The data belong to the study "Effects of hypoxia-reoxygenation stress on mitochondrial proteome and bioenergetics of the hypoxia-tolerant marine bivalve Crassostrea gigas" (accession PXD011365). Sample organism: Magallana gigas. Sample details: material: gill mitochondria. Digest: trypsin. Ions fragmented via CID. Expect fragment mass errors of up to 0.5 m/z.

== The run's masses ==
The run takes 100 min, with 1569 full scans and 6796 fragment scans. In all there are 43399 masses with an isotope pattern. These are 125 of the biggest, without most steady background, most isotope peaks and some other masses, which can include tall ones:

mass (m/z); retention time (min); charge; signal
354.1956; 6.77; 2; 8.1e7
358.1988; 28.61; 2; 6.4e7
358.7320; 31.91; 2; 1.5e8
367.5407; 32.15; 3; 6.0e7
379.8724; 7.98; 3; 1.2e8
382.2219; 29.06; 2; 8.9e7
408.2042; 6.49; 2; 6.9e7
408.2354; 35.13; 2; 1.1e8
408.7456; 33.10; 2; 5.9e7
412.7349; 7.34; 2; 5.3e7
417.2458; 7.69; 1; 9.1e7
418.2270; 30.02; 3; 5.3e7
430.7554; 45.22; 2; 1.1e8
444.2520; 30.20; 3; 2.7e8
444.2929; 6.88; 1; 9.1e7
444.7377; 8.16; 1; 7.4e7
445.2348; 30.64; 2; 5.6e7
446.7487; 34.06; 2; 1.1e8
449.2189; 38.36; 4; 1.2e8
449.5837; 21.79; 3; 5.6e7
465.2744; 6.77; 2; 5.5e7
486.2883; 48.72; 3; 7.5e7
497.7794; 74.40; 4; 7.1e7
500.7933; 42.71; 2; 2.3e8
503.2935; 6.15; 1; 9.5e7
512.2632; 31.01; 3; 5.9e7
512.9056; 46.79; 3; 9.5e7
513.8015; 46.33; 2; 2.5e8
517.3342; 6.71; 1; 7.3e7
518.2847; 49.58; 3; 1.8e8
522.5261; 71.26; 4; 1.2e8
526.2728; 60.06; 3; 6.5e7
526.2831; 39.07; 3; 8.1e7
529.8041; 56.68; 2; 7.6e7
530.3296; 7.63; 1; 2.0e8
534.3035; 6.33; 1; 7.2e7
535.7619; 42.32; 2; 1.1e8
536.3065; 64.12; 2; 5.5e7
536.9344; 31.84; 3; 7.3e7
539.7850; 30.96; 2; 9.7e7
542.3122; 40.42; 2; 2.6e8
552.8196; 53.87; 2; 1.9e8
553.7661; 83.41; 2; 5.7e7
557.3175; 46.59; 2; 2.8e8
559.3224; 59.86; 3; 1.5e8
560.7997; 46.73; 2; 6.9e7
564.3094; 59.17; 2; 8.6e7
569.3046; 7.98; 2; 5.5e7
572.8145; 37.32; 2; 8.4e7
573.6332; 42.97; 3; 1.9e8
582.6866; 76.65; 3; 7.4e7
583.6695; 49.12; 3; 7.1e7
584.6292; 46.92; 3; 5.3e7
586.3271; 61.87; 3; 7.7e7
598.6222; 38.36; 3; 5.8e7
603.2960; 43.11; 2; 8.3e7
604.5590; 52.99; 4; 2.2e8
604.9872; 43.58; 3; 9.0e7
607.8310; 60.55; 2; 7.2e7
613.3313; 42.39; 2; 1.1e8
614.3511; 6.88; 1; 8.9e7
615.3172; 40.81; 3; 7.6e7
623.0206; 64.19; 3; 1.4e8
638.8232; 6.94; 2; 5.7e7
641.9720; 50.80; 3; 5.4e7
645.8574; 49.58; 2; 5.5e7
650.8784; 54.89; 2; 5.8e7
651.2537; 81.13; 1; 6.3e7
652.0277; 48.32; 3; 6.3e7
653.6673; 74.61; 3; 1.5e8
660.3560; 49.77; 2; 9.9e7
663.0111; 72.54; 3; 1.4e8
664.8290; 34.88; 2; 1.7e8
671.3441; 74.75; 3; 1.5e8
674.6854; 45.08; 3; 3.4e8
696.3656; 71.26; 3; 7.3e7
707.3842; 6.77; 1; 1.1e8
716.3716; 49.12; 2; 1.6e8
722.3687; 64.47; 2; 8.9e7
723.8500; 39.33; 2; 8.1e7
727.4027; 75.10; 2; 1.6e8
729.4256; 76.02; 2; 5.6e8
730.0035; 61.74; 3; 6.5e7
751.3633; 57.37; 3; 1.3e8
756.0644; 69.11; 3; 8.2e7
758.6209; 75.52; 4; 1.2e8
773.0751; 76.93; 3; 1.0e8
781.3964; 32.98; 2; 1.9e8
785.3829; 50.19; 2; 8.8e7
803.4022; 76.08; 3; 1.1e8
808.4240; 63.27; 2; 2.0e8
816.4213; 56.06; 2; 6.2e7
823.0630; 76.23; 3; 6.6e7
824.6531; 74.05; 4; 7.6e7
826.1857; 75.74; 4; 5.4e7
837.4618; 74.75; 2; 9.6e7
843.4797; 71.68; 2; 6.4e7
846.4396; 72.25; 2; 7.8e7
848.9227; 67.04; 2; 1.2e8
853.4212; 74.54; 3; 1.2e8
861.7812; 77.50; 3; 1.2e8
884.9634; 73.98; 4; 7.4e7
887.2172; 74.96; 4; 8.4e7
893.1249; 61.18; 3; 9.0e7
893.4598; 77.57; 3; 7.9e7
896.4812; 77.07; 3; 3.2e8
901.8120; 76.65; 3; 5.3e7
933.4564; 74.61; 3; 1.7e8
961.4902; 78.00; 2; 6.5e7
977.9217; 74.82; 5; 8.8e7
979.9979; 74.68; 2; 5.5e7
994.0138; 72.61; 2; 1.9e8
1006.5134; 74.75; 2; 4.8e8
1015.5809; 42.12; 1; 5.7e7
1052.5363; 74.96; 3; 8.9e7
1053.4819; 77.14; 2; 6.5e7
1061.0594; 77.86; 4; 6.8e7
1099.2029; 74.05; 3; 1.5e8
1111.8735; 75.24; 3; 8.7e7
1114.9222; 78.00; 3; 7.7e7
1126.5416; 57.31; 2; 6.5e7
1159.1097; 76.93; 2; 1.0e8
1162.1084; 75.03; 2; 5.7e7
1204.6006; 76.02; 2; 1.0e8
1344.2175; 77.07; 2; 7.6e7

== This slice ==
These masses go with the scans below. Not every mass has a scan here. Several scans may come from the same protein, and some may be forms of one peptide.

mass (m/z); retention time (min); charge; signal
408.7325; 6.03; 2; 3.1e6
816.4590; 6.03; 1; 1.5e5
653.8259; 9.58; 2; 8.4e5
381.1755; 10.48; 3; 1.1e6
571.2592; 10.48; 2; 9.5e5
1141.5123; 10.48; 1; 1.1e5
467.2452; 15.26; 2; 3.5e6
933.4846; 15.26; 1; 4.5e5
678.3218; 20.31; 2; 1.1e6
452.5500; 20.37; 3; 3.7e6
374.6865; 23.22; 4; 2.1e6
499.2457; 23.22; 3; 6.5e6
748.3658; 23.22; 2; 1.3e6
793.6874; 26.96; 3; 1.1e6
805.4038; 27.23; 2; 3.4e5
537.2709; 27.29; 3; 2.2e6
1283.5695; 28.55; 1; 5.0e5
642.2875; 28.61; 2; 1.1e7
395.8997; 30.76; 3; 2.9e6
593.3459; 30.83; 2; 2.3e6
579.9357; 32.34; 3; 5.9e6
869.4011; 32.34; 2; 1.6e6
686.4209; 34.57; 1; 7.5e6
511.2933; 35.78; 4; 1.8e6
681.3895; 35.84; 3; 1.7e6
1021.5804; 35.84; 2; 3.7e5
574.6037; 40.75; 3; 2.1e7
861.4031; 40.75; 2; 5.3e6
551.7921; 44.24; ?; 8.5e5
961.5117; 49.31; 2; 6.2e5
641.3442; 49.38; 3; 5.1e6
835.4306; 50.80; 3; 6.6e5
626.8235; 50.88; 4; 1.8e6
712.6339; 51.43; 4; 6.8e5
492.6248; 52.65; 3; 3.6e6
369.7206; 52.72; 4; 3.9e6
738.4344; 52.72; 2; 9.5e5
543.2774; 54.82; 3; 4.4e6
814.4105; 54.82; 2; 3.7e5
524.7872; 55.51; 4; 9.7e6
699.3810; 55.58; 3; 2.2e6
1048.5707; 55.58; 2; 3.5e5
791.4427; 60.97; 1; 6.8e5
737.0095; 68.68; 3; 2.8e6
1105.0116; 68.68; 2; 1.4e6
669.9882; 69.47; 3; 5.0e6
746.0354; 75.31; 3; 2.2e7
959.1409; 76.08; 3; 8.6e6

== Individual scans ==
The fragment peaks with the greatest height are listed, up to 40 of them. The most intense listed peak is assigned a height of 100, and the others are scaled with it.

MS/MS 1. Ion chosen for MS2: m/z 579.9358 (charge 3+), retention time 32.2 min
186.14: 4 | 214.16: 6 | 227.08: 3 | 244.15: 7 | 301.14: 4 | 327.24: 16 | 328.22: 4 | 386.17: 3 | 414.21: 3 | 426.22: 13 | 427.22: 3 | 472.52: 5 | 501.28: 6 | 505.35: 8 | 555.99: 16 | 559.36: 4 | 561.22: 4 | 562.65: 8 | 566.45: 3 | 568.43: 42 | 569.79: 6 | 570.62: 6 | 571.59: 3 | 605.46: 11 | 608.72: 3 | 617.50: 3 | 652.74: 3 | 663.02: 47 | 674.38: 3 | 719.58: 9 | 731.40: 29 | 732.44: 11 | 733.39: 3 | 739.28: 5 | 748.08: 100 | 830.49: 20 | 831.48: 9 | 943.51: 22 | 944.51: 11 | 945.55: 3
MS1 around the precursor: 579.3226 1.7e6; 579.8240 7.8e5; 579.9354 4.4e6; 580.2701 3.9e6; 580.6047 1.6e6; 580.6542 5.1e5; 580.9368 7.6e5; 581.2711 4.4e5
Ranked matches:
* DQGLDVTKDNM(ox)AMQR 0.90
* DQGLDVTKDNMAM(ox)QR 0.10
Source protein: Stress-70 protein, mitochondrial (CGI_10016162, K1P9D0, Magallana gigas)
What each peak is for the leading candidate: 227.08 (b2-NH3) | 244.15 (b2) | 301.14 (b3) | 414.21 (b4) | 501.28 (a5) | 555.99 (y9^2) | 605.46 (y10^2) | 617.50 (b11^2) | 652.74 (b12^2) | 663.02 (y11^2) | 719.58 (y12^2) | 748.08 (y13^2)

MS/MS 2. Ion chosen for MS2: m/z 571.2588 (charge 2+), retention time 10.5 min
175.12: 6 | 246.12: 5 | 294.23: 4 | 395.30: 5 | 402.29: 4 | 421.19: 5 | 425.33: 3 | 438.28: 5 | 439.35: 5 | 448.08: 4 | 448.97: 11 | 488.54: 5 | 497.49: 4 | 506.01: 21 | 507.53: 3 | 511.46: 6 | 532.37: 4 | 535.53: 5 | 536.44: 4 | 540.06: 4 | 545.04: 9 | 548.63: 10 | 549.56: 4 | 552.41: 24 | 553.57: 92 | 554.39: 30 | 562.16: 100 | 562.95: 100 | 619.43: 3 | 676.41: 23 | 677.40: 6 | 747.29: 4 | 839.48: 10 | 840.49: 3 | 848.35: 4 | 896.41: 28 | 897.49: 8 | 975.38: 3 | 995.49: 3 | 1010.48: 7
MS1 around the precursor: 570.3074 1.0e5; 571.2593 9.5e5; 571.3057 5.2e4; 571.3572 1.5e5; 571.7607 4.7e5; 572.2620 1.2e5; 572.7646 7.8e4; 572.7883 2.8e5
Ranked matches:
* MNGYGSHTFK 0.99
Source protein: Catalase (A0A8W8J4C2, Magallana gigas)
What each peak is: 246.12 (b2) | 294.23 (y2) | 395.30 (y3) | 438.28 (a4) | 448.97 (y8^2) | 506.01 (y9^2) | 532.37 (y4) | 562.16 (parent-H2O^2) | 619.43 (y5) | 676.41 (y6) | 677.40 (y6 isotope) | 747.29 (b7) | 839.48 (y7) | 840.49 (y7 isotope) | 848.35 (b8) | 896.41 (y8) | 897.49 (y8 isotope) | 995.49 (b9) | 1010.48 (y9)

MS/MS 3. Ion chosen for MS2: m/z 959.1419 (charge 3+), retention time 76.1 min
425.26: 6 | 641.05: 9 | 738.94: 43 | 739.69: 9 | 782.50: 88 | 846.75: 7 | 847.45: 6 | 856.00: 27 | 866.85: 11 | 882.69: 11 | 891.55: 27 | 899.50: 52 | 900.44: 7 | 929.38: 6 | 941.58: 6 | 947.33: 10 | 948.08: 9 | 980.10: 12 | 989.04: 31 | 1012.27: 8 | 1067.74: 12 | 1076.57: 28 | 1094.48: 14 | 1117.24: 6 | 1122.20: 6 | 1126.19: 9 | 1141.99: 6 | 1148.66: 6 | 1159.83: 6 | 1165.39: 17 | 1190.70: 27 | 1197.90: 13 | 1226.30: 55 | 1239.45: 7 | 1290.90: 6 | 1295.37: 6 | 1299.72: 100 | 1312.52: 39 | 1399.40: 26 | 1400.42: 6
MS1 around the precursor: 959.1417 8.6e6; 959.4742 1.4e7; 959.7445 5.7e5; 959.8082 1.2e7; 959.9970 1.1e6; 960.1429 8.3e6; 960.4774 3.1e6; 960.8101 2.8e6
Ranked matches:
* NYFAEVEQIAFSPVHMIPGVEASPDK 0.99
Source protein: Catalase (A0A8W8J4C2, Magallana gigas)
What each peak is: 425.26 (b3) | 641.05 (y12^2) | 738.94 (y14^2) | 782.50 (y15^2) | 846.75 (y16-H2O^2) | 856.00 (y16^2) | 866.85 (b15^2 or y24^3) | 891.55 (y17^2) | 899.50 (y9) | 900.44 (y9 isotope) | 948.08 (y18^2) | 980.10 (b17-H2O^2) | 989.04 (b17^2) | 1012.27 (y10 or y19^2) | 1067.74 (y20-H2O^2 or y20-NH3^2) | 1076.57 (y20^2) | 1094.48 (b9) | 1126.19 (y21^2) | 1165.39 (b10) | 1190.70 (y22^2) | 1226.30 (y23^2) | 1295.37 (b11-NH3) | 1299.72 (y24^2) | 1312.52 (b11) | 1399.40 (b12) | 1400.42 (b12 isotope)

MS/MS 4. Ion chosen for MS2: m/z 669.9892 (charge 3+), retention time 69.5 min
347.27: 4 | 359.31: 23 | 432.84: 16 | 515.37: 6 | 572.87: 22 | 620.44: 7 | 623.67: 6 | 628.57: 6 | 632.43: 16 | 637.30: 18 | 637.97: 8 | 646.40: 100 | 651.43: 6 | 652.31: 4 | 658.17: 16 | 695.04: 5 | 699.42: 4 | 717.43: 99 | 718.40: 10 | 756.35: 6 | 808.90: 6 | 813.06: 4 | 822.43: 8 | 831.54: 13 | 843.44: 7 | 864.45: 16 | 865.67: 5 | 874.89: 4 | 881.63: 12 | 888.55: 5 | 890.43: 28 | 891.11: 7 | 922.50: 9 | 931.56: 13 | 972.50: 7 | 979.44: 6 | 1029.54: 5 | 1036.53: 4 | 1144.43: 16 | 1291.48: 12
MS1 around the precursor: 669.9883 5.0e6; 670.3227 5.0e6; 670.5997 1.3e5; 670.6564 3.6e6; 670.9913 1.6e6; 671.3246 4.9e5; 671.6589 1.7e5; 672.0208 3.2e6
Ranked matches:
* DLYNHISEGDFPSWSLK 0.99
Source protein: Catalase (A0A8W8J4C2, Magallana gigas)
What each peak is: 347.27 (y3) | 359.31 (y6^2) | 432.84 (y7^2) | 572.87 (b10^2) | 620.44 (y5) | 637.30 (b11-H2O^2) | 646.40 (b11^2) | 695.04 (b12^2) | 699.42 (y6-H2O) | 717.43 (y6) | 718.40 (y6 isotope) | 756.35 (b6) | 808.90 (y14^2) | 822.43 (b14-H2O^2) | 831.54 (b14^2) | 843.44 (b7) | 864.45 (y7) | 874.89 (b15^2) | 881.63 (y15-H2O^2) | 890.43 (y15^2) | 922.50 (b16-H2O^2) | 931.56 (b16^2) | 972.50 (b8) | 979.44 (y8) | 1029.54 (b9) | 1036.53 (y9) | 1144.43 (b10) | 1291.48 (b11)

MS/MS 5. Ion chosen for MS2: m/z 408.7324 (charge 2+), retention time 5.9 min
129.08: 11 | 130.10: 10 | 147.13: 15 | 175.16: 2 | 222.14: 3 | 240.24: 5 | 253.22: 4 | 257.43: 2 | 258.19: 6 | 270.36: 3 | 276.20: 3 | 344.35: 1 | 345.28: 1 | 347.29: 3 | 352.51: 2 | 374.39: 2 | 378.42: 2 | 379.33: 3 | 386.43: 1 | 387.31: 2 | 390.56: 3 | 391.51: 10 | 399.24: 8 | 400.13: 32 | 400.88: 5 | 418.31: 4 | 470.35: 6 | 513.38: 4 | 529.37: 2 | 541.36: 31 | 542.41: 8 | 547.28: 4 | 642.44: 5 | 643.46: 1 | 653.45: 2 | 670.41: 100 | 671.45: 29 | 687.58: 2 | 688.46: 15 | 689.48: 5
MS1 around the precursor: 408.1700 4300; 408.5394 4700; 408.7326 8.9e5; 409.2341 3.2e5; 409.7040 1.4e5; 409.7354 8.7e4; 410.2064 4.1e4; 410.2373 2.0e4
Ranked matches:
* LREAAEK 0.95
Source protein: Stress-70 protein, mitochondrial (CGI_10016162, K1P9D0, Magallana gigas)
What each peak is: 129.08 (y1-H2O) | 147.13 (y1) | 253.22 (b2-NH3) | 258.19 (y2-H2O) | 270.36 (b2) | 276.20 (y2) | 347.29 (y3) | 399.24 (b3) | 400.13 (parent-H2O^2) | 418.31 (y4) | 470.35 (b4) | 513.38 (a5) | 529.37 (y5-H2O) | 541.36 (b5) | 542.41 (b5 isotope) | 547.28 (y5) | 642.44 (a6) | 670.41 (b6) | 671.45 (b6 isotope)

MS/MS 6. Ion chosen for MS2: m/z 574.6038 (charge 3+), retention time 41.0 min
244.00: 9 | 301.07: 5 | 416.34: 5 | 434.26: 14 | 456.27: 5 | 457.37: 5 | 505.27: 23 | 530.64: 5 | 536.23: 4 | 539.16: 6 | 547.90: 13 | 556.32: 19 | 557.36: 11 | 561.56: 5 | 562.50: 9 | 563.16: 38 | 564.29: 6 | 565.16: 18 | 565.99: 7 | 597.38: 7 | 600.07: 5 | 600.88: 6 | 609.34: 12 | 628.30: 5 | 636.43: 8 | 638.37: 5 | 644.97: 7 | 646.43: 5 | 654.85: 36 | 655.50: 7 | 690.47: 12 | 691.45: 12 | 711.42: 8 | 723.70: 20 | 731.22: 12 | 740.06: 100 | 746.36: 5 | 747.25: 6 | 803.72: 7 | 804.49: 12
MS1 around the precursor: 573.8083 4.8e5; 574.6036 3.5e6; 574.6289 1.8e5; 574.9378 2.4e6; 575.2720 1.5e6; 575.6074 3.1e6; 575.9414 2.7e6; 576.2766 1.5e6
Compared with scan 1, this peptide measures about 16.00 Da lighter. The peaks in common include that scan's b2 and b3. Shifted by that mass, divided by the ion's charge: scan 1's b11^2 to 609.34, b12^2 to 644.97, y9^2 to 547.90, y10^2 to 597.38, y11^2 to 654.85.
Ranked matches:
* DQGLDVTKDNMAMQR 0.99
Source protein: Stress-70 protein, mitochondrial (CGI_10016162, K1P9D0, Magallana gigas)
What each peak is: 244.00 (b2) | 301.07 (b3) | 434.26 (y3) | 505.27 (y4) | 547.90 (y9^2) | 597.38 (y10^2) | 609.34 (b11^2) | 628.30 (b6) | 636.43 (y5) | 644.97 (b12^2) | 654.85 (y11^2) | 711.42 (y12^2 or b7-H2O) | 740.06 (y13^2)

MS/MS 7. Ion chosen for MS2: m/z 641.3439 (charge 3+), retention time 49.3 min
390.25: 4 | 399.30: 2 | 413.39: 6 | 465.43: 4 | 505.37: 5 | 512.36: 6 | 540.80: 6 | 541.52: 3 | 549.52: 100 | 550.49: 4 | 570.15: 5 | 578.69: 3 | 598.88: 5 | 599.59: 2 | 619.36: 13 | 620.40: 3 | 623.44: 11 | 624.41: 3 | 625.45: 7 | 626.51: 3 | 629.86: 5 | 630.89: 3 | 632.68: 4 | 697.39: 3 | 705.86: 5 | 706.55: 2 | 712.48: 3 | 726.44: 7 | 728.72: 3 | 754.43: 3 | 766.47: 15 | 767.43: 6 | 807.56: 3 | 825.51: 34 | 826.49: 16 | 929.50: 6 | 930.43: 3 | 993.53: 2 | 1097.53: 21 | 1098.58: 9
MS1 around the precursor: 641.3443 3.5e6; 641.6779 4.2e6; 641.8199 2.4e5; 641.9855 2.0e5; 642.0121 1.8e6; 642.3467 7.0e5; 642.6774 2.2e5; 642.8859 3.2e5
Ranked matches:
* VKNAVITVPAYFNDSQR 0.99
Source protein: Stress-70 protein, mitochondrial (CGI_10016162, K1P9D0, Magallana gigas)
What each peak is: 390.25 (y3) | 505.37 (y4) | 512.36 (b5) | 549.52 (y9^2) | 598.88 (y10^2) | 619.36 (y5) | 620.40 (y5 isotope) | 625.45 (b6) | 626.51 (b6 isotope) | 705.86 (y12^2) | 726.44 (b7) | 766.47 (y6) | 767.43 (y6 isotope) | 807.56 (b8-H2O) | 825.51 (b8) | 826.49 (b8 isotope) | 929.50 (y7) | 930.43 (y7 isotope) | 1097.53 (y9) | 1098.58 (y9 isotope)

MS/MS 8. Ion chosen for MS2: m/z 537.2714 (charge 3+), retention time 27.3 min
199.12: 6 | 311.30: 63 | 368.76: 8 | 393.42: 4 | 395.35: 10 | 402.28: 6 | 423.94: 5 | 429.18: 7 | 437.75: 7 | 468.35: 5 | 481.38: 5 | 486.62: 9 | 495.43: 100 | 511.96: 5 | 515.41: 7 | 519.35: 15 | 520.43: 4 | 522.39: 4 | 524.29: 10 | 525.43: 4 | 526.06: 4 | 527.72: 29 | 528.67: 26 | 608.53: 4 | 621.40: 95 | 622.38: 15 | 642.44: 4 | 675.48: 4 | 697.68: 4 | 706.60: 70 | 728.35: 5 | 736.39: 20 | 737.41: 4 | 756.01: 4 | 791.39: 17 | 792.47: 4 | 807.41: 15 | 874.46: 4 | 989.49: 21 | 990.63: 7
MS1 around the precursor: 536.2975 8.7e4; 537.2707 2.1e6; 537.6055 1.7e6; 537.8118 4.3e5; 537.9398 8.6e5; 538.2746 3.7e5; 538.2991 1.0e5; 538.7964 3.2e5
Ranked matches:
* VVKNFSQADPEYGR 0.99
Source protein: Catalase (A0A8W8J4C2, Magallana gigas)
What each peak is: 199.12 (b2) | 311.30 (y5^2) | 368.76 (y6^2) | 393.42 (b7-H2O^2) | 395.35 (y3) | 402.28 (b7^2) | 437.75 (b8^2) | 468.35 (y8^2) | 495.43 (b9^2) | 511.96 (y9^2) | 524.29 (y4) | 525.43 (y4 isotope) | 608.53 (b11^2) | 621.40 (y5) | 622.38 (y5 isotope) | 642.44 (y11^2) | 675.48 (b6) | 706.60 (y12^2) | 736.39 (y6) | 737.41 (y6 isotope) | 756.01 (y13^2) | 807.41 (y7) | 874.46 (b8) | 989.49 (b9) | 990.63 (b9 isotope)

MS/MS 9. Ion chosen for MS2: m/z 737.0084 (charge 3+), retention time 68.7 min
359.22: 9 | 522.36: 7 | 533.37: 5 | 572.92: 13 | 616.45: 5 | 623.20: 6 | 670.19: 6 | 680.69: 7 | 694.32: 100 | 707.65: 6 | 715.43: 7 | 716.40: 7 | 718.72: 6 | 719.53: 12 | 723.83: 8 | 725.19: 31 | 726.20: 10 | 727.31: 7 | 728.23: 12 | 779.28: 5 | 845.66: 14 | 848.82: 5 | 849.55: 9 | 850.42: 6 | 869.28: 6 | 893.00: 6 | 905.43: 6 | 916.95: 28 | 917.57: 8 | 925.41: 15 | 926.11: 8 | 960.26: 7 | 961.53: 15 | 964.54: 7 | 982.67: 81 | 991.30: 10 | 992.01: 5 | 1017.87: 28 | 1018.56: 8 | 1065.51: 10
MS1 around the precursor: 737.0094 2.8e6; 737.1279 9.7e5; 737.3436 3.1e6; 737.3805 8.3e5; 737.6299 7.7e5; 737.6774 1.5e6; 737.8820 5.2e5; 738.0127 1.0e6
Ranked matches:
* NLMSDEAAQLATDDPDYAIR 0.90
Source protein: Catalase (A0A8W8J4C2, Magallana gigas)
What each peak is: 359.22 (y3 or b3) | 522.36 (y4) | 572.92 (b11^2) | 616.45 (y11-H2O^2) | 725.19 (y13^2) | 849.55 (y7) | 850.42 (y7 isotope) | 916.95 (b17-H2O^2 or y17-H2O^2) | 926.11 (y17^2 or b17^2) | 960.26 (b9) | 961.53 (b18^2) | 964.54 (y8) | 982.67 (y18-H2O^2) | 991.30 (y18^2) | 1017.87 (b19^2) | 1065.51 (y9)

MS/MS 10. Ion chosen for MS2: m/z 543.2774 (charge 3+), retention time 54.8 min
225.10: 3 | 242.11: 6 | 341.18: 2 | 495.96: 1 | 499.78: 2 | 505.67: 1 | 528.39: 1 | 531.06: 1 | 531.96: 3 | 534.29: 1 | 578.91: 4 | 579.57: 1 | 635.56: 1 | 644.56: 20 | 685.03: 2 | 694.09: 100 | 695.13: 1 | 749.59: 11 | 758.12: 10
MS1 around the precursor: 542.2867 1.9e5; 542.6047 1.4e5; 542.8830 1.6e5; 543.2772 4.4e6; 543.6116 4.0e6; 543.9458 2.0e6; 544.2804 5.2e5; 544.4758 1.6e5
Ranked matches:
* IQVMTFEEAEKFR 0.99
Source protein: Catalase (A0A8W8J4C2, Magallana gigas)
What each peak is: 225.10 (b2-NH3) | 242.11 (b2) | 578.91 (y9^2) | 644.56 (y10^2) | 685.03 (y11-H2O^2) | 694.09 (y11^2) | 749.59 (y12-NH3^2) | 758.12 (y12^2)

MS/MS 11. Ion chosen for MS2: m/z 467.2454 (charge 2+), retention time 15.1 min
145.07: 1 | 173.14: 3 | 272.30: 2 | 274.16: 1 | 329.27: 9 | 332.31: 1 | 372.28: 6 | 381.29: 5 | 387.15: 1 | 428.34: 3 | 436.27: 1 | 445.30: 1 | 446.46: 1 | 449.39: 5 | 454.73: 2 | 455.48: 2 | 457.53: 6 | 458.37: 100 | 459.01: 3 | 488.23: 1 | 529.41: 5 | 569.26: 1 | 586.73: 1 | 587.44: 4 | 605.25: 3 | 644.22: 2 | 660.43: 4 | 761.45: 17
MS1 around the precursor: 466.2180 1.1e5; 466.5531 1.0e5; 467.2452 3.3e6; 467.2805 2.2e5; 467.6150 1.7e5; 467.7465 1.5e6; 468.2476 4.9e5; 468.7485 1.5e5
Ranked matches:
* TATMTVGPR 0.99
Source protein: Catalase (A0A8W8J4C2, Magallana gigas)
What each peak is: 173.14 (b2) | 272.30 (y2) | 329.27 (y3) | 372.28 (y7-H2O^2) | 381.29 (y7^2) | 428.34 (y4) | 458.37 (parent-H2O^2) | 529.41 (y5) | 587.44 (b6-H2O) | 605.25 (b6) | 660.43 (y6) | 761.45 (y7)

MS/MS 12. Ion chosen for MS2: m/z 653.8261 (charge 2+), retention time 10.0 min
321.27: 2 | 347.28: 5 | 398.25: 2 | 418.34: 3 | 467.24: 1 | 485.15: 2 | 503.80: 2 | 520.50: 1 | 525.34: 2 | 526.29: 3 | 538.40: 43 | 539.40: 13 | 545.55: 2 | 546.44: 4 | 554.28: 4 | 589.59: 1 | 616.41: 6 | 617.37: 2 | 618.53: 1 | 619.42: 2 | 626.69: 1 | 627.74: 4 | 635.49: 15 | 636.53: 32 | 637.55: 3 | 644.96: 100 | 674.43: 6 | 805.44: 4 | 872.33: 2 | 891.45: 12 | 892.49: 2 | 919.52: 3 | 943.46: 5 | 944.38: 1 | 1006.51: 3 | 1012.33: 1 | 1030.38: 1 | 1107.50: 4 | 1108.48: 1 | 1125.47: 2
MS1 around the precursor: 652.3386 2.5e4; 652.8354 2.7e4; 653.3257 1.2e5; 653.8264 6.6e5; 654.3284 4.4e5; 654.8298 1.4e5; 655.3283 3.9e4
Ranked matches:
* QATSNMQQASLK 0.99
Source protein: Stress-70 protein, mitochondrial (CGI_10016162, K1P9D0, Magallana gigas)
What each peak is: 347.28 (y3) | 418.34 (y4) | 503.80 (y9^2) | 546.44 (y5) | 554.28 (y10^2) | 616.41 (b6-NH3) | 617.37 (b6-NH3 isotope) | 644.96 (parent-H2O^2) | 674.43 (y6) | 805.44 (y7) | 919.52 (y8) | 943.46 (b9-NH3) | 944.38 (b9-NH3 isotope) | 1006.51 (y9) | 1107.50 (y10) | 1108.48 (y10 isotope)

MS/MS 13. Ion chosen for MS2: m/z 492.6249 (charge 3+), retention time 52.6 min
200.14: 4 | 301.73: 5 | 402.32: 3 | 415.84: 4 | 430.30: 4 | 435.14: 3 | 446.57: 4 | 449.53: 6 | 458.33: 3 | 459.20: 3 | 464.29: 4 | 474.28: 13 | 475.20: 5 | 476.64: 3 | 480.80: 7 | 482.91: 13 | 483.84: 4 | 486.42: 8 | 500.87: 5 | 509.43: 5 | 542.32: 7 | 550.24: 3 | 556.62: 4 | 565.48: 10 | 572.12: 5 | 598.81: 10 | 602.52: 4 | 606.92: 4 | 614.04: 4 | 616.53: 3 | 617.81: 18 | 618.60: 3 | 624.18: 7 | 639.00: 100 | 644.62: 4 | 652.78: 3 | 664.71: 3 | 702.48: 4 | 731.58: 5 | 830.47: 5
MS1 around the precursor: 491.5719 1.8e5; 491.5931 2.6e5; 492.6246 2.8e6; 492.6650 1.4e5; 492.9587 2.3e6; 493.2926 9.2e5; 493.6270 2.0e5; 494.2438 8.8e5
Ranked matches:
* AKFEGIVESLVKR 0.99
Source protein: Stress-70 protein, mitochondrial (CGI_10016162, K1P9D0, Magallana gigas)
What each peak is: 200.14 (b2) | 402.32 (y3) | 415.84 (y7^2) | 458.33 (b4-H2O) | 500.87 (y9^2) | 565.48 (y10^2) | 602.52 (y5) | 639.00 (y11^2) | 731.58 (y6) | 830.47 (y7)

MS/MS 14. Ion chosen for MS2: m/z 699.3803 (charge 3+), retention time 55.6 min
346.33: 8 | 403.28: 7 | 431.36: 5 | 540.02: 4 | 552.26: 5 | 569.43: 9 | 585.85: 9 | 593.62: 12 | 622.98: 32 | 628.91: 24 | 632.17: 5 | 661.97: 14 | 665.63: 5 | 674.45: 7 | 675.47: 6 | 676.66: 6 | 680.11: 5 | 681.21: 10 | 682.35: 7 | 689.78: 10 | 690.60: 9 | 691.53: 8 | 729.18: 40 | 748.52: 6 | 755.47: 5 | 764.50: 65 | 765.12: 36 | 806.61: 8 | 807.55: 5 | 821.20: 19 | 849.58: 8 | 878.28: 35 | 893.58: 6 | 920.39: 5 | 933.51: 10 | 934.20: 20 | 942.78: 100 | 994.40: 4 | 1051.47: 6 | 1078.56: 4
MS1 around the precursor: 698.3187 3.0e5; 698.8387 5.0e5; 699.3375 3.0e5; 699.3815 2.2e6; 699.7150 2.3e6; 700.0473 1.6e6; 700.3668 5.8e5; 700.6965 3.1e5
Ranked matches:
* LVENIAGHAINASDFLQKR 0.99
Source protein: Catalase (A0A8W8J4C2, Magallana gigas)
What each peak is: 346.33 (y5^2) | 431.36 (y3) | 540.02 (y9^2) | 569.43 (b5) | 585.85 (y16^3) | 593.62 (b12-H2O^2) | 622.98 (y11-H2O^2 or y17-H2O^3) | 628.91 (y17^3) | 632.17 (y11^2) | 661.97 (y18^3) | 674.45 (y5-NH3) | 729.18 (y13^2) | 755.47 (y14-H2O^2) | 764.50 (y14^2) | 806.61 (y6) | 821.20 (y15^2) | 878.28 (y16^2) | 893.58 (y7) | 933.51 (y17-H2O^2) | 942.78 (y17^2) | 1078.56 (y9)

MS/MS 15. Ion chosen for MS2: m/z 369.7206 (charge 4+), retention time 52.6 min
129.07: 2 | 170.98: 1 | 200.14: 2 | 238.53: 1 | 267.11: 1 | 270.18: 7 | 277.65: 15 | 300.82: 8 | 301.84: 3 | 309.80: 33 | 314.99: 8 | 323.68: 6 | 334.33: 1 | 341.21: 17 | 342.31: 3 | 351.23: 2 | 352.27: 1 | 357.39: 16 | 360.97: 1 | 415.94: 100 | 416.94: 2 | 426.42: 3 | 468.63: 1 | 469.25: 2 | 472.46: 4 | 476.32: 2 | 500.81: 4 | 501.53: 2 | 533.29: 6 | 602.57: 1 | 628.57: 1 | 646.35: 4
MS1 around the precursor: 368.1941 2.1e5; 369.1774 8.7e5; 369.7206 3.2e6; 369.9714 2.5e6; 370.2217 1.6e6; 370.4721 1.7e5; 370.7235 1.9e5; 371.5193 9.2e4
Ranked matches:
* AKFEGIVESLVKR 0.99
Source protein: Stress-70 protein, mitochondrial (CGI_10016162, K1P9D0, Magallana gigas)
What each peak is: 277.65 (y7^3) | 323.68 (b6^2) | 357.39 (y6-H2O^2) | 415.94 (y7^2) | 426.42 (y11^3) | 469.25 (y12^3) | 500.81 (y9^2) | 533.29 (b5) | 646.35 (b6)

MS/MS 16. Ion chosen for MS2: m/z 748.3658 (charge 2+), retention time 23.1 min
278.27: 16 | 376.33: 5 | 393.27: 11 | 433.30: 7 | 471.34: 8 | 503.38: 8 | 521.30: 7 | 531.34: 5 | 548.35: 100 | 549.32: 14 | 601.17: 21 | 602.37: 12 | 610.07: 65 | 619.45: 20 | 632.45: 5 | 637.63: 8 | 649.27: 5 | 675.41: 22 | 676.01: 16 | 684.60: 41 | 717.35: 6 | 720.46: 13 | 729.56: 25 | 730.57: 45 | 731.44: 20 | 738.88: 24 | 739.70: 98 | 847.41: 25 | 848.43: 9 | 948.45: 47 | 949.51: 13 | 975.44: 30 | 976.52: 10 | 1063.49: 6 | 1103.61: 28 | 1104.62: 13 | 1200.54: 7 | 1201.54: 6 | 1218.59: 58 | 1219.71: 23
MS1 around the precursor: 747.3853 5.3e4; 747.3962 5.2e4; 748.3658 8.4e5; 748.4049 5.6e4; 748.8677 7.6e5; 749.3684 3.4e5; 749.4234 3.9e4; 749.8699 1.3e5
Ranked matches:
* RFEDAEVQKDMK 0.99
Source protein: Stress-70 protein, mitochondrial (CGI_10016162, K1P9D0, Magallana gigas)
What each peak is: 278.27 (y2) | 376.33 (y3-NH3) | 393.27 (y3) | 433.30 (b3) | 503.38 (y4-H2O) | 521.30 (y4) | 531.34 (b4-NH3) | 548.35 (b4) | 549.32 (b4 isotope) | 610.07 (b10^2) | 619.45 (b5) | 632.45 (y5-NH3) | 649.27 (y5) | 675.41 (b11^2) | 739.70 (parent-H2O^2) | 847.41 (b7) | 848.43 (b7 isotope) | 948.45 (y8) | 949.51 (y8 isotope) | 975.44 (b8) | 976.52 (b8 isotope) | 1063.49 (y9) | 1103.61 (b9) | 1104.62 (b9 isotope) | 1200.54 (b10-H2O) | 1218.59 (b10) | 1219.71 (b10 isotope)

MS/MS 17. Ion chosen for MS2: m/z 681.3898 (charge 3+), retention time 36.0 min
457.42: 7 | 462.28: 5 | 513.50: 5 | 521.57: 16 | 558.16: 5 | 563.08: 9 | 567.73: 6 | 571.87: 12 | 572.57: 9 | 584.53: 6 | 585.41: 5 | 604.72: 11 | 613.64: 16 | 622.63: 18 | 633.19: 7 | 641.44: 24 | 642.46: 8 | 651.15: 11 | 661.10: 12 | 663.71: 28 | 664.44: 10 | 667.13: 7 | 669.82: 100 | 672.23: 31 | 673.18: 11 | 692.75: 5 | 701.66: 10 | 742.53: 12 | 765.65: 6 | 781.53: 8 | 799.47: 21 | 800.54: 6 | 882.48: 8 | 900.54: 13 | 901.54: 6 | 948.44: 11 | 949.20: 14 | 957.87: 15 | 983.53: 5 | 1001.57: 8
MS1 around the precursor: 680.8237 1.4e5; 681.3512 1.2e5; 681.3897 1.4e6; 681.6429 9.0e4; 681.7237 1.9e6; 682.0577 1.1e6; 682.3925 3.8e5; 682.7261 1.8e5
Ranked matches:
* KTQVKEDVLTTGTGAPVGLK 0.99
Source protein: Catalase (A0A8W8J4C2, Magallana gigas)
What each peak is: 457.42 (b4) | 513.50 (y5) | 521.57 (b9^2) | 558.16 (y12^2) | 563.08 (b10-H2O^2) | 571.87 (b10^2) | 584.53 (y6) | 622.63 (b11^2) | 641.44 (y7) | 642.46 (y7 isotope) | 651.15 (b12^2) | 701.66 (b13^2) | 742.53 (y8) | 765.65 (b15^2) | 781.53 (y9-H2O) | 799.47 (y9) | 800.54 (y9 isotope) | 900.54 (y10) | 901.54 (y10 isotope) | 948.44 (b19^2 or y19-H2O^2) | 957.87 (y19^2) | 983.53 (y11-H2O) | 1001.57 (y11)

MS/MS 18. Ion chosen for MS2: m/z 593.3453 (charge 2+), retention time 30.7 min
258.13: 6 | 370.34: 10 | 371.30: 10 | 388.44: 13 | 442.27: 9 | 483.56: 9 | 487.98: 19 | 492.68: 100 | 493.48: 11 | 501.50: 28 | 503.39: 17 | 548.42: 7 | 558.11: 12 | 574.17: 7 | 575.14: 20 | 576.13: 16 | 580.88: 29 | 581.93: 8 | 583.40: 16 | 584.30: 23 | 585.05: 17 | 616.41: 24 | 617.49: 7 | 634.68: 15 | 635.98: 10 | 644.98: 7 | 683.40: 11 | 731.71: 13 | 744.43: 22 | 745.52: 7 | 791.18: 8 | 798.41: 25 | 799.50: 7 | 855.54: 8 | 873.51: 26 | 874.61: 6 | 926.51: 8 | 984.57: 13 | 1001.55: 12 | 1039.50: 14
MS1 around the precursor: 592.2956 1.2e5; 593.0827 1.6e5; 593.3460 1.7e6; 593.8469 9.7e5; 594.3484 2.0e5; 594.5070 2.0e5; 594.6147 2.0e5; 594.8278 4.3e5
Ranked matches:
* AIQEKLDQLK 0.99
Source protein: Catalase (A0A8W8J4C2, Magallana gigas)
What each peak is: 370.34 (y3-H2O) | 371.30 (y3-NH3) | 442.27 (b4) | 492.68 (y8-H2O^2) | 501.50 (y8^2) | 503.39 (y4) | 558.11 (y9^2) | 584.30 (parent-H2O^2) | 616.41 (y5) | 617.49 (y5 isotope) | 683.40 (b6) | 744.43 (y6) | 745.52 (y6 isotope) | 798.41 (b7) | 799.50 (b7 isotope) | 873.51 (y7) | 874.61 (y7 isotope) | 926.51 (b8) | 984.57 (y8-NH3) | 1001.55 (y8) | 1039.50 (b9)

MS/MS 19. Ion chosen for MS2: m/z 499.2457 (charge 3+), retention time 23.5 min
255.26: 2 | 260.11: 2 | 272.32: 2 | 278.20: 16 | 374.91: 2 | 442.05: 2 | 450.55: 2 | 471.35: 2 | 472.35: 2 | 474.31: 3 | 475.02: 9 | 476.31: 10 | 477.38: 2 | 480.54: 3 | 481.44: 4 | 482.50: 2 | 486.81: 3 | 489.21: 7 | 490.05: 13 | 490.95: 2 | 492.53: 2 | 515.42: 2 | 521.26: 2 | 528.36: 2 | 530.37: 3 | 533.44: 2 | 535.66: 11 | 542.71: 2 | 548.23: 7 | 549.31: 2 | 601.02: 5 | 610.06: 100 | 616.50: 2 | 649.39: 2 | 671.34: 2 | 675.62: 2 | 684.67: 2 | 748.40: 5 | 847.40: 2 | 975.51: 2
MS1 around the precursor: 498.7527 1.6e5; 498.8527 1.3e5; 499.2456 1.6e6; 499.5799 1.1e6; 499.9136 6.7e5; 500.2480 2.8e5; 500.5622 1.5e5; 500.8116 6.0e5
The same neutral mass as scan 16, at another charge and at about the same time. Shared peaks include scan 16's b4, b7, b8, b10^2, y2 and y4.
Ranked matches:
* RFEDAEVQKDMK 0.99
Source protein: Stress-70 protein, mitochondrial (CGI_10016162, K1P9D0, Magallana gigas)
What each peak is: 278.20 (y2) | 475.02 (y8^2) | 521.26 (y4) | 548.23 (b4) | 549.31 (b4 isotope) | 610.06 (b10^2) | 847.40 (b7) | 975.51 (b8)

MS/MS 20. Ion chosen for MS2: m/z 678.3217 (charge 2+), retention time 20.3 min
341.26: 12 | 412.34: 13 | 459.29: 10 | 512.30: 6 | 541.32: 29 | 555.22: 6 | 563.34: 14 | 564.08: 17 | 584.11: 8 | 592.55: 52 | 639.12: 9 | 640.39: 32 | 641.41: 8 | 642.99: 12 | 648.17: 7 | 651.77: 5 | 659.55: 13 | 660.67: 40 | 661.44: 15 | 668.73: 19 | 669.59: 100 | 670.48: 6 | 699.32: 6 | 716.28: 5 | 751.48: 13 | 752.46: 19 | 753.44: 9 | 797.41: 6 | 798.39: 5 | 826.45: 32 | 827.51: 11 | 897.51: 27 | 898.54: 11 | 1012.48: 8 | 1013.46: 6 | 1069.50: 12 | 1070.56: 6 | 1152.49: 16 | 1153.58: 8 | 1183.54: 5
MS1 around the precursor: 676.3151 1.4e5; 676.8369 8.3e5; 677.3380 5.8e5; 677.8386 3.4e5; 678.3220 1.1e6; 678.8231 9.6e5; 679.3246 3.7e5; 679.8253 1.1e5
Ranked matches:
* ATNGDAWVEAHGK 0.99
Source protein: Stress-70 protein, mitochondrial (CGI_10016162, K1P9D0, Magallana gigas)
What each peak is: 341.26 (y3) | 412.34 (y4) | 459.29 (b5) | 512.30 (b6-H2O) | 541.32 (y5) | 592.55 (y11^2) | 640.39 (y6) | 641.41 (y6 isotope) | 642.99 (y12^2) | 669.59 (parent-H2O^2) | 699.32 (b7-NH3) | 716.28 (b7) | 797.41 (b8-H2O) | 826.45 (y7) | 827.51 (y7 isotope) | 897.51 (y8) | 898.54 (y8 isotope) | 1012.48 (y9) | 1013.46 (y9 isotope) | 1069.50 (y10) | 1070.56 (y10 isotope) | 1152.49 (b11) | 1153.58 (b11 isotope) | 1183.54 (y11)

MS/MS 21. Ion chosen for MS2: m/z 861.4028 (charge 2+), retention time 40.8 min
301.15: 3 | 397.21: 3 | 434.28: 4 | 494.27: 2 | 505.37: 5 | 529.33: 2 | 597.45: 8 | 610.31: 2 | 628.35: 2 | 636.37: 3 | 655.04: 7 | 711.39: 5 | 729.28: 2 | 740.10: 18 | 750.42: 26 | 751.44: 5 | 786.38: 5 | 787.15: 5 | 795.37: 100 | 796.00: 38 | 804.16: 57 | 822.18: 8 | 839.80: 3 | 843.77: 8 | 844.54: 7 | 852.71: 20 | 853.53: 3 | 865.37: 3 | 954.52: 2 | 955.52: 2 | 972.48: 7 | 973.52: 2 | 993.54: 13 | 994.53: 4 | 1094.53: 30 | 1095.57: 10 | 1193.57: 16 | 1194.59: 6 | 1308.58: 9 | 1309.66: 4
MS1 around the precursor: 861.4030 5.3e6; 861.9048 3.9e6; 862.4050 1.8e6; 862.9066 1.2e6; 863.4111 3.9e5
The same neutral mass as scan 6, in a different charge state and at about the same time. The peaks in common include that scan's b3, b6, y3, y4, y5, y10^2, y11^2 and y13^2.
Ranked matches:
* DQGLDVTKDNMAMQR 0.99
Source protein: Stress-70 protein, mitochondrial (CGI_10016162, K1P9D0, Magallana gigas)
What each peak is: 301.15 (b3) | 397.21 (b4-NH3) | 434.28 (y3) | 505.37 (y4) | 529.33 (b5) | 597.45 (y10^2) | 610.31 (b6-H2O) | 628.35 (b6) | 636.37 (y5) | 655.04 (y11^2) | 729.28 (b7) | 740.10 (y13^2) | 750.42 (y6) | 751.44 (y6 isotope) | 795.37 (y14-H2O^2) | 804.16 (y14^2) | 852.71 (parent-H2O^2) | 865.37 (y7) | 954.52 (b9-H2O) | 972.48 (b9) | 973.52 (b9 isotope) | 993.54 (y8) | 994.53 (y8 isotope) | 1094.53 (y9) | 1095.57 (y9 isotope) | 1193.57 (y10) | 1194.59 (y10 isotope) | 1308.58 (y11) | 1309.66 (y11 isotope)

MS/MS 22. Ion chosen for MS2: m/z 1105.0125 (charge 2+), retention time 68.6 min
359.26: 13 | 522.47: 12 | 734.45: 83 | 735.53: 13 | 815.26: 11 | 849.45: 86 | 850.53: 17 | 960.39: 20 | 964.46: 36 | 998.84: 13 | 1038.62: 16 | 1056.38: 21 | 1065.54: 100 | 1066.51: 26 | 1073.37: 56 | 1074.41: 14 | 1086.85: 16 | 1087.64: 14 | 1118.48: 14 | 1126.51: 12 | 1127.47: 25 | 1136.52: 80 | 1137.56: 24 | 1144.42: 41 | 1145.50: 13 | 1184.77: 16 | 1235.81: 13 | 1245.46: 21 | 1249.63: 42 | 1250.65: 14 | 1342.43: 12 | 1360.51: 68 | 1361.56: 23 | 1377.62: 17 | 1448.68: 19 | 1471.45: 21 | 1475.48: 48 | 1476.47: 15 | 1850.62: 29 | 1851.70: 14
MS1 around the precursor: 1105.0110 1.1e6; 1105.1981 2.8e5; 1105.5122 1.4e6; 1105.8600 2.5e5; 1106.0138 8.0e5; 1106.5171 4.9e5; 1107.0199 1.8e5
The same neutral mass as scan 9, in a different charge state and at about the same time. Recurring here: that scan's b9, y4, y7, y8 and y9.
Ranked matches:
* NLMSDEAAQLATDDPDYAIR 0.99
Source protein: Catalase (A0A8W8J4C2, Magallana gigas)
What each peak is: 359.26 (y3 or b3) | 522.47 (y4) | 734.45 (y6) | 735.53 (y6 isotope) | 815.26 (b8-NH3) | 849.45 (y7) | 850.53 (y7 isotope) | 960.39 (b9) | 964.46 (y8) | 1056.38 (b10-NH3) | 1065.54 (y9) | 1066.51 (y9 isotope) | 1073.37 (b10) | 1074.41 (b10 isotope) | 1118.48 (y10-H2O) | 1126.51 (b11-H2O) | 1127.47 (b11-NH3) | 1136.52 (y10) | 1137.56 (y10 isotope) | 1144.42 (b11) | 1145.50 (b11 isotope) | 1245.46 (b12) | 1249.63 (y11) | 1250.65 (y11 isotope) | 1342.43 (b13-H2O) | 1360.51 (b13) | 1361.56 (b13 isotope) | 1377.62 (y12) | 1448.68 (y13) | 1475.48 (b14) | 1476.47 (b14 isotope) | 1850.62 (b17 or y17)

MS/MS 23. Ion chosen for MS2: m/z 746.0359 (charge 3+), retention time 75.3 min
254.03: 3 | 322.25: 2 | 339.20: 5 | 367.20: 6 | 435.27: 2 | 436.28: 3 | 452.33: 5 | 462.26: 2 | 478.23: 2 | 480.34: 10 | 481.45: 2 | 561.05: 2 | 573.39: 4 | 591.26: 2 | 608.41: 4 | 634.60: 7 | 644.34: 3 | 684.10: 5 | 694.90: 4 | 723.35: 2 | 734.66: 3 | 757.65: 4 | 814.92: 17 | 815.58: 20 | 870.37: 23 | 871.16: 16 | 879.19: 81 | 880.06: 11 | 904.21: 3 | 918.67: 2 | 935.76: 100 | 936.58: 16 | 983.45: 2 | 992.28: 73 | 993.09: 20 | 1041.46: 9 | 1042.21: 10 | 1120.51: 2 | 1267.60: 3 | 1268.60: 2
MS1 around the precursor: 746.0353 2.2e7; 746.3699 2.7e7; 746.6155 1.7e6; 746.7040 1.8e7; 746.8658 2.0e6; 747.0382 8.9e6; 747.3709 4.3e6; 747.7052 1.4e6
Ranked matches:
* GPVLLQDFVFTDEMAHFNR 0.99
Source protein: Catalase (A0A8W8J4C2, Magallana gigas)
What each peak is: 254.03 (b3) | 339.20 (a4) | 367.20 (b4) | 436.28 (y3) | 452.33 (a5) | 480.34 (b5) | 481.45 (b5 isotope) | 573.39 (y4) | 608.41 (b6) | 634.60 (y10^2) | 644.34 (y5) | 684.10 (y11^2) | 694.90 (y17^3) | 723.35 (b7) | 757.65 (y12^2) | 814.92 (y13^2) | 879.19 (y14^2) | 935.76 (y15^2) | 992.28 (y16^2) | 1041.46 (y17^2) | 1120.51 (y9) | 1267.60 (y10) | 1268.60 (y10 isotope)

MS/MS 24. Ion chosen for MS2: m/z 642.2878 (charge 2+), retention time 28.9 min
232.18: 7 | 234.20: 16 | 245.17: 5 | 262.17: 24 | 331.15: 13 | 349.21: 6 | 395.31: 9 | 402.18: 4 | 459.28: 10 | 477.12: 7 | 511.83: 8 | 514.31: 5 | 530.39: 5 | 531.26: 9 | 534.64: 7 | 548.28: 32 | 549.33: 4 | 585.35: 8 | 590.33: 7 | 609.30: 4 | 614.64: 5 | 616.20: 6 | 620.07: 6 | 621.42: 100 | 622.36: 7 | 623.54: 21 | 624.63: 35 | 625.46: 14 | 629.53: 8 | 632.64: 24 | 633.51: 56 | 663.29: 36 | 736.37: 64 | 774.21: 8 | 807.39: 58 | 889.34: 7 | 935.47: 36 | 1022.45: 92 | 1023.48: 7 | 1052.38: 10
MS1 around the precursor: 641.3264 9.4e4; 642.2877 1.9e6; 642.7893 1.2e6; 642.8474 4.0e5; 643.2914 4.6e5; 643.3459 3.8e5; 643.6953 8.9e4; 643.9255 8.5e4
Relative to scan 8, the neutral mass is about 326.23 Da lighter. Shared peaks include scan 8's y3, y5, y6, y7 and y9^2. Moved by the same mass: scan 8's b6 to 349.21 (b3 here), b8 to 548.28 (b5 here), b9 to 663.29 (b6 here).
Ranked matches:
* NFSQADPEYGR 0.99
Source protein: Catalase (A0A8W8J4C2, Magallana gigas)
What each peak is: 232.18 (y2) | 234.20 (a2) | 245.17 (b2-NH3) | 262.17 (b2) | 331.15 (b3-H2O) | 349.21 (b3) | 395.31 (y3) | 459.28 (b4-H2O or y8-H2O^2) | 477.12 (b4) | 511.83 (y9^2) | 530.39 (b5-H2O) | 531.26 (b5-NH3) | 548.28 (b5) | 549.33 (b5 isotope) | 585.35 (y10^2) | 621.42 (y5) | 622.36 (y5 isotope) | 633.51 (parent-H2O^2) | 663.29 (b6) | 736.37 (y6) | 807.39 (y7) | 889.34 (b8) | 935.47 (y8) | 1022.45 (y9) | 1023.48 (y9 isotope) | 1052.38 (b9)

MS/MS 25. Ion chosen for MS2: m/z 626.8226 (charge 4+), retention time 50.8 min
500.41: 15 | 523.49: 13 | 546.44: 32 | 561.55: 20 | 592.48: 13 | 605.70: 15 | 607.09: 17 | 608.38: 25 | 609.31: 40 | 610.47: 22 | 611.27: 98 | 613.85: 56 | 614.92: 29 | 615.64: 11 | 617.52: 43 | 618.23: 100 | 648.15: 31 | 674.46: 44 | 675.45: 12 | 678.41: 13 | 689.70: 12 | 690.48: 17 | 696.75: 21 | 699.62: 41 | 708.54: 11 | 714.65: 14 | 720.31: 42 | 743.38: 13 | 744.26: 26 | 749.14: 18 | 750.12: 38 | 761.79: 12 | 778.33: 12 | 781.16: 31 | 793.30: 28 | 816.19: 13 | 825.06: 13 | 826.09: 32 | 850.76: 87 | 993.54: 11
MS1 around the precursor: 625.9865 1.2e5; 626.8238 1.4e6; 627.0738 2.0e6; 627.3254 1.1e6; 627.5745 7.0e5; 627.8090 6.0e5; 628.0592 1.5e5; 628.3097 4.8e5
Ranked matches:
* KDQVEVEELKQATSNMQQASLK 0.90
Source protein: Stress-70 protein, mitochondrial (CGI_10016162, K1P9D0, Magallana gigas)
What each peak is: 546.44 (y5) | 611.27 (b16^3) | 674.46 (y6) | 675.45 (y6 isotope) | 699.62 (b12^2 or b6) | 720.31 (b19^3) | 750.12 (b13^2) | 850.76 (b15^2)

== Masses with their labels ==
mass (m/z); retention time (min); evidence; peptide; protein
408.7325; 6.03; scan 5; LREAAEK; Stress-70 protein, mitochondrial (K1P9D0)
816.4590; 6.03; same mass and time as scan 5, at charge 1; LREAAEK; Stress-70 protein, mitochondrial (K1P9D0)
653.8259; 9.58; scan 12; QATSNMQQASLK; Stress-70 protein, mitochondrial (K1P9D0)
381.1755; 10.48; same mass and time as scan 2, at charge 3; MNGYGSHTFK; Catalase (A0A8W8J4C2)
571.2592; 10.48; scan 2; MNGYGSHTFK; Catalase (A0A8W8J4C2)
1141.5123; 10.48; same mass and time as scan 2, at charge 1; MNGYGSHTFK; Catalase (A0A8W8J4C2)
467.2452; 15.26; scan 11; TATMTVGPR; Catalase (A0A8W8J4C2)
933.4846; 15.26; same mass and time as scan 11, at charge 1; TATMTVGPR; Catalase (A0A8W8J4C2)
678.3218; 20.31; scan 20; ATNGDAWVEAHGK; Stress-70 protein, mitochondrial (K1P9D0)
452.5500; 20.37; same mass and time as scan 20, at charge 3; ATNGDAWVEAHGK; Stress-70 protein, mitochondrial (K1P9D0)
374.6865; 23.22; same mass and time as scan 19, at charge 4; RFEDAEVQKDMK; Stress-70 protein, mitochondrial (K1P9D0)
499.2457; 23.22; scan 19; RFEDAEVQKDMK; Stress-70 protein, mitochondrial (K1P9D0)
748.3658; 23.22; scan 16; RFEDAEVQKDMK; Stress-70 protein, mitochondrial (K1P9D0)
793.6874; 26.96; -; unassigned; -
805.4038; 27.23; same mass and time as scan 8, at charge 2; VVKNFSQADPEYGR; Catalase (A0A8W8J4C2)
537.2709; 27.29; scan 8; VVKNFSQADPEYGR; Catalase (A0A8W8J4C2)
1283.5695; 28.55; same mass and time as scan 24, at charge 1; NFSQADPEYGR; Catalase (A0A8W8J4C2)
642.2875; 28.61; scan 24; NFSQADPEYGR; Catalase (A0A8W8J4C2)
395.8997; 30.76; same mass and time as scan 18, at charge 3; AIQEKLDQLK; Catalase (A0A8W8J4C2)
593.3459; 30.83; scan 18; AIQEKLDQLK; Catalase (A0A8W8J4C2)
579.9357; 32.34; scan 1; DQGLDVTKDNM(ox)AMQR (site uncertain); Stress-70 protein, mitochondrial (K1P9D0)
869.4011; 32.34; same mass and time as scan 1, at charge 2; DQGLDVTKDNM(ox)AMQR (site uncertain); Stress-70 protein, mitochondrial (K1P9D0)
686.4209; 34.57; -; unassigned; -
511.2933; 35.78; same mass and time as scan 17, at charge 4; KTQVKEDVLTTGTGAPVGLK; Catalase (A0A8W8J4C2)
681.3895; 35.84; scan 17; KTQVKEDVLTTGTGAPVGLK; Catalase (A0A8W8J4C2)
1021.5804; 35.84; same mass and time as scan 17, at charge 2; KTQVKEDVLTTGTGAPVGLK; Catalase (A0A8W8J4C2)
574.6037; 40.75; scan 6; DQGLDVTKDNMAMQR; Stress-70 protein, mitochondrial (K1P9D0)
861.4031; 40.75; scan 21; DQGLDVTKDNMAMQR; Stress-70 protein, mitochondrial (K1P9D0)
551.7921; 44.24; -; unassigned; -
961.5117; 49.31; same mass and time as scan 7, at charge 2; VKNAVITVPAYFNDSQR; Stress-70 protein, mitochondrial (K1P9D0)
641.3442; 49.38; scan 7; VKNAVITVPAYFNDSQR; Stress-70 protein, mitochondrial (K1P9D0)
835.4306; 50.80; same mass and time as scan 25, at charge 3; KDQVEVEELKQATSNMQQASLK; Stress-70 protein, mitochondrial (K1P9D0)
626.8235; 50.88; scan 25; KDQVEVEELKQATSNMQQASLK; Stress-70 protein, mitochondrial (K1P9D0)
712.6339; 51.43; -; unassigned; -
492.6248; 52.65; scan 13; AKFEGIVESLVKR; Stress-70 protein, mitochondrial (K1P9D0)
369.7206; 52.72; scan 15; AKFEGIVESLVKR; Stress-70 protein, mitochondrial (K1P9D0)
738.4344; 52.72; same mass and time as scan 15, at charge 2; AKFEGIVESLVKR; Stress-70 protein, mitochondrial (K1P9D0)
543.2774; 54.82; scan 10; IQVMTFEEAEKFR; Catalase (A0A8W8J4C2)
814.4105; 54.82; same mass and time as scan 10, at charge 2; IQVMTFEEAEKFR; Catalase (A0A8W8J4C2)
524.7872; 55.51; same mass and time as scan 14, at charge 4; LVENIAGHAINASDFLQKR; Catalase (A0A8W8J4C2)
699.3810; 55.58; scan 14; LVENIAGHAINASDFLQKR; Catalase (A0A8W8J4C2)
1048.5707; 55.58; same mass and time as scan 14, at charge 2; LVENIAGHAINASDFLQKR; Catalase (A0A8W8J4C2)
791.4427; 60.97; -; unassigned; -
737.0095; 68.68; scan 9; NLMSDEAAQLATDDPDYAIR; Catalase (A0A8W8J4C2)
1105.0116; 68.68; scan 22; NLMSDEAAQLATDDPDYAIR; Catalase (A0A8W8J4C2)
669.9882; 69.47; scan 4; DLYNHISEGDFPSWSLK; Catalase (A0A8W8J4C2)
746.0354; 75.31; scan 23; GPVLLQDFVFTDEMAHFNR; Catalase (A0A8W8J4C2)
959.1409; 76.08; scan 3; NYFAEVEQIAFSPVHMIPGVEASPDK; Catalase (A0A8W8J4C2)

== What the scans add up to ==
- Scans 1, 5, 6, 7, 12, 13, 15, 16, 19, 20, 21 and 25: 8 peptides of Stress-70 protein, mitochondrial (CGI_10016162, K1P9D0, Magallana gigas). These scans cover residues 143-154, 163-175, 202-218, 309-330, 365-377 and 641-662 of its 703 residues.
- Scans 2, 3, 4, 8, 9, 10, 11, 14, 17, 18, 22, 23 and 24: 12 peptides of Catalase (A0A8W8J4C2, Magallana gigas). These scans cover residues 16-63, 209-218, 241-290, 321-346 and 456-498 of its 511 residues.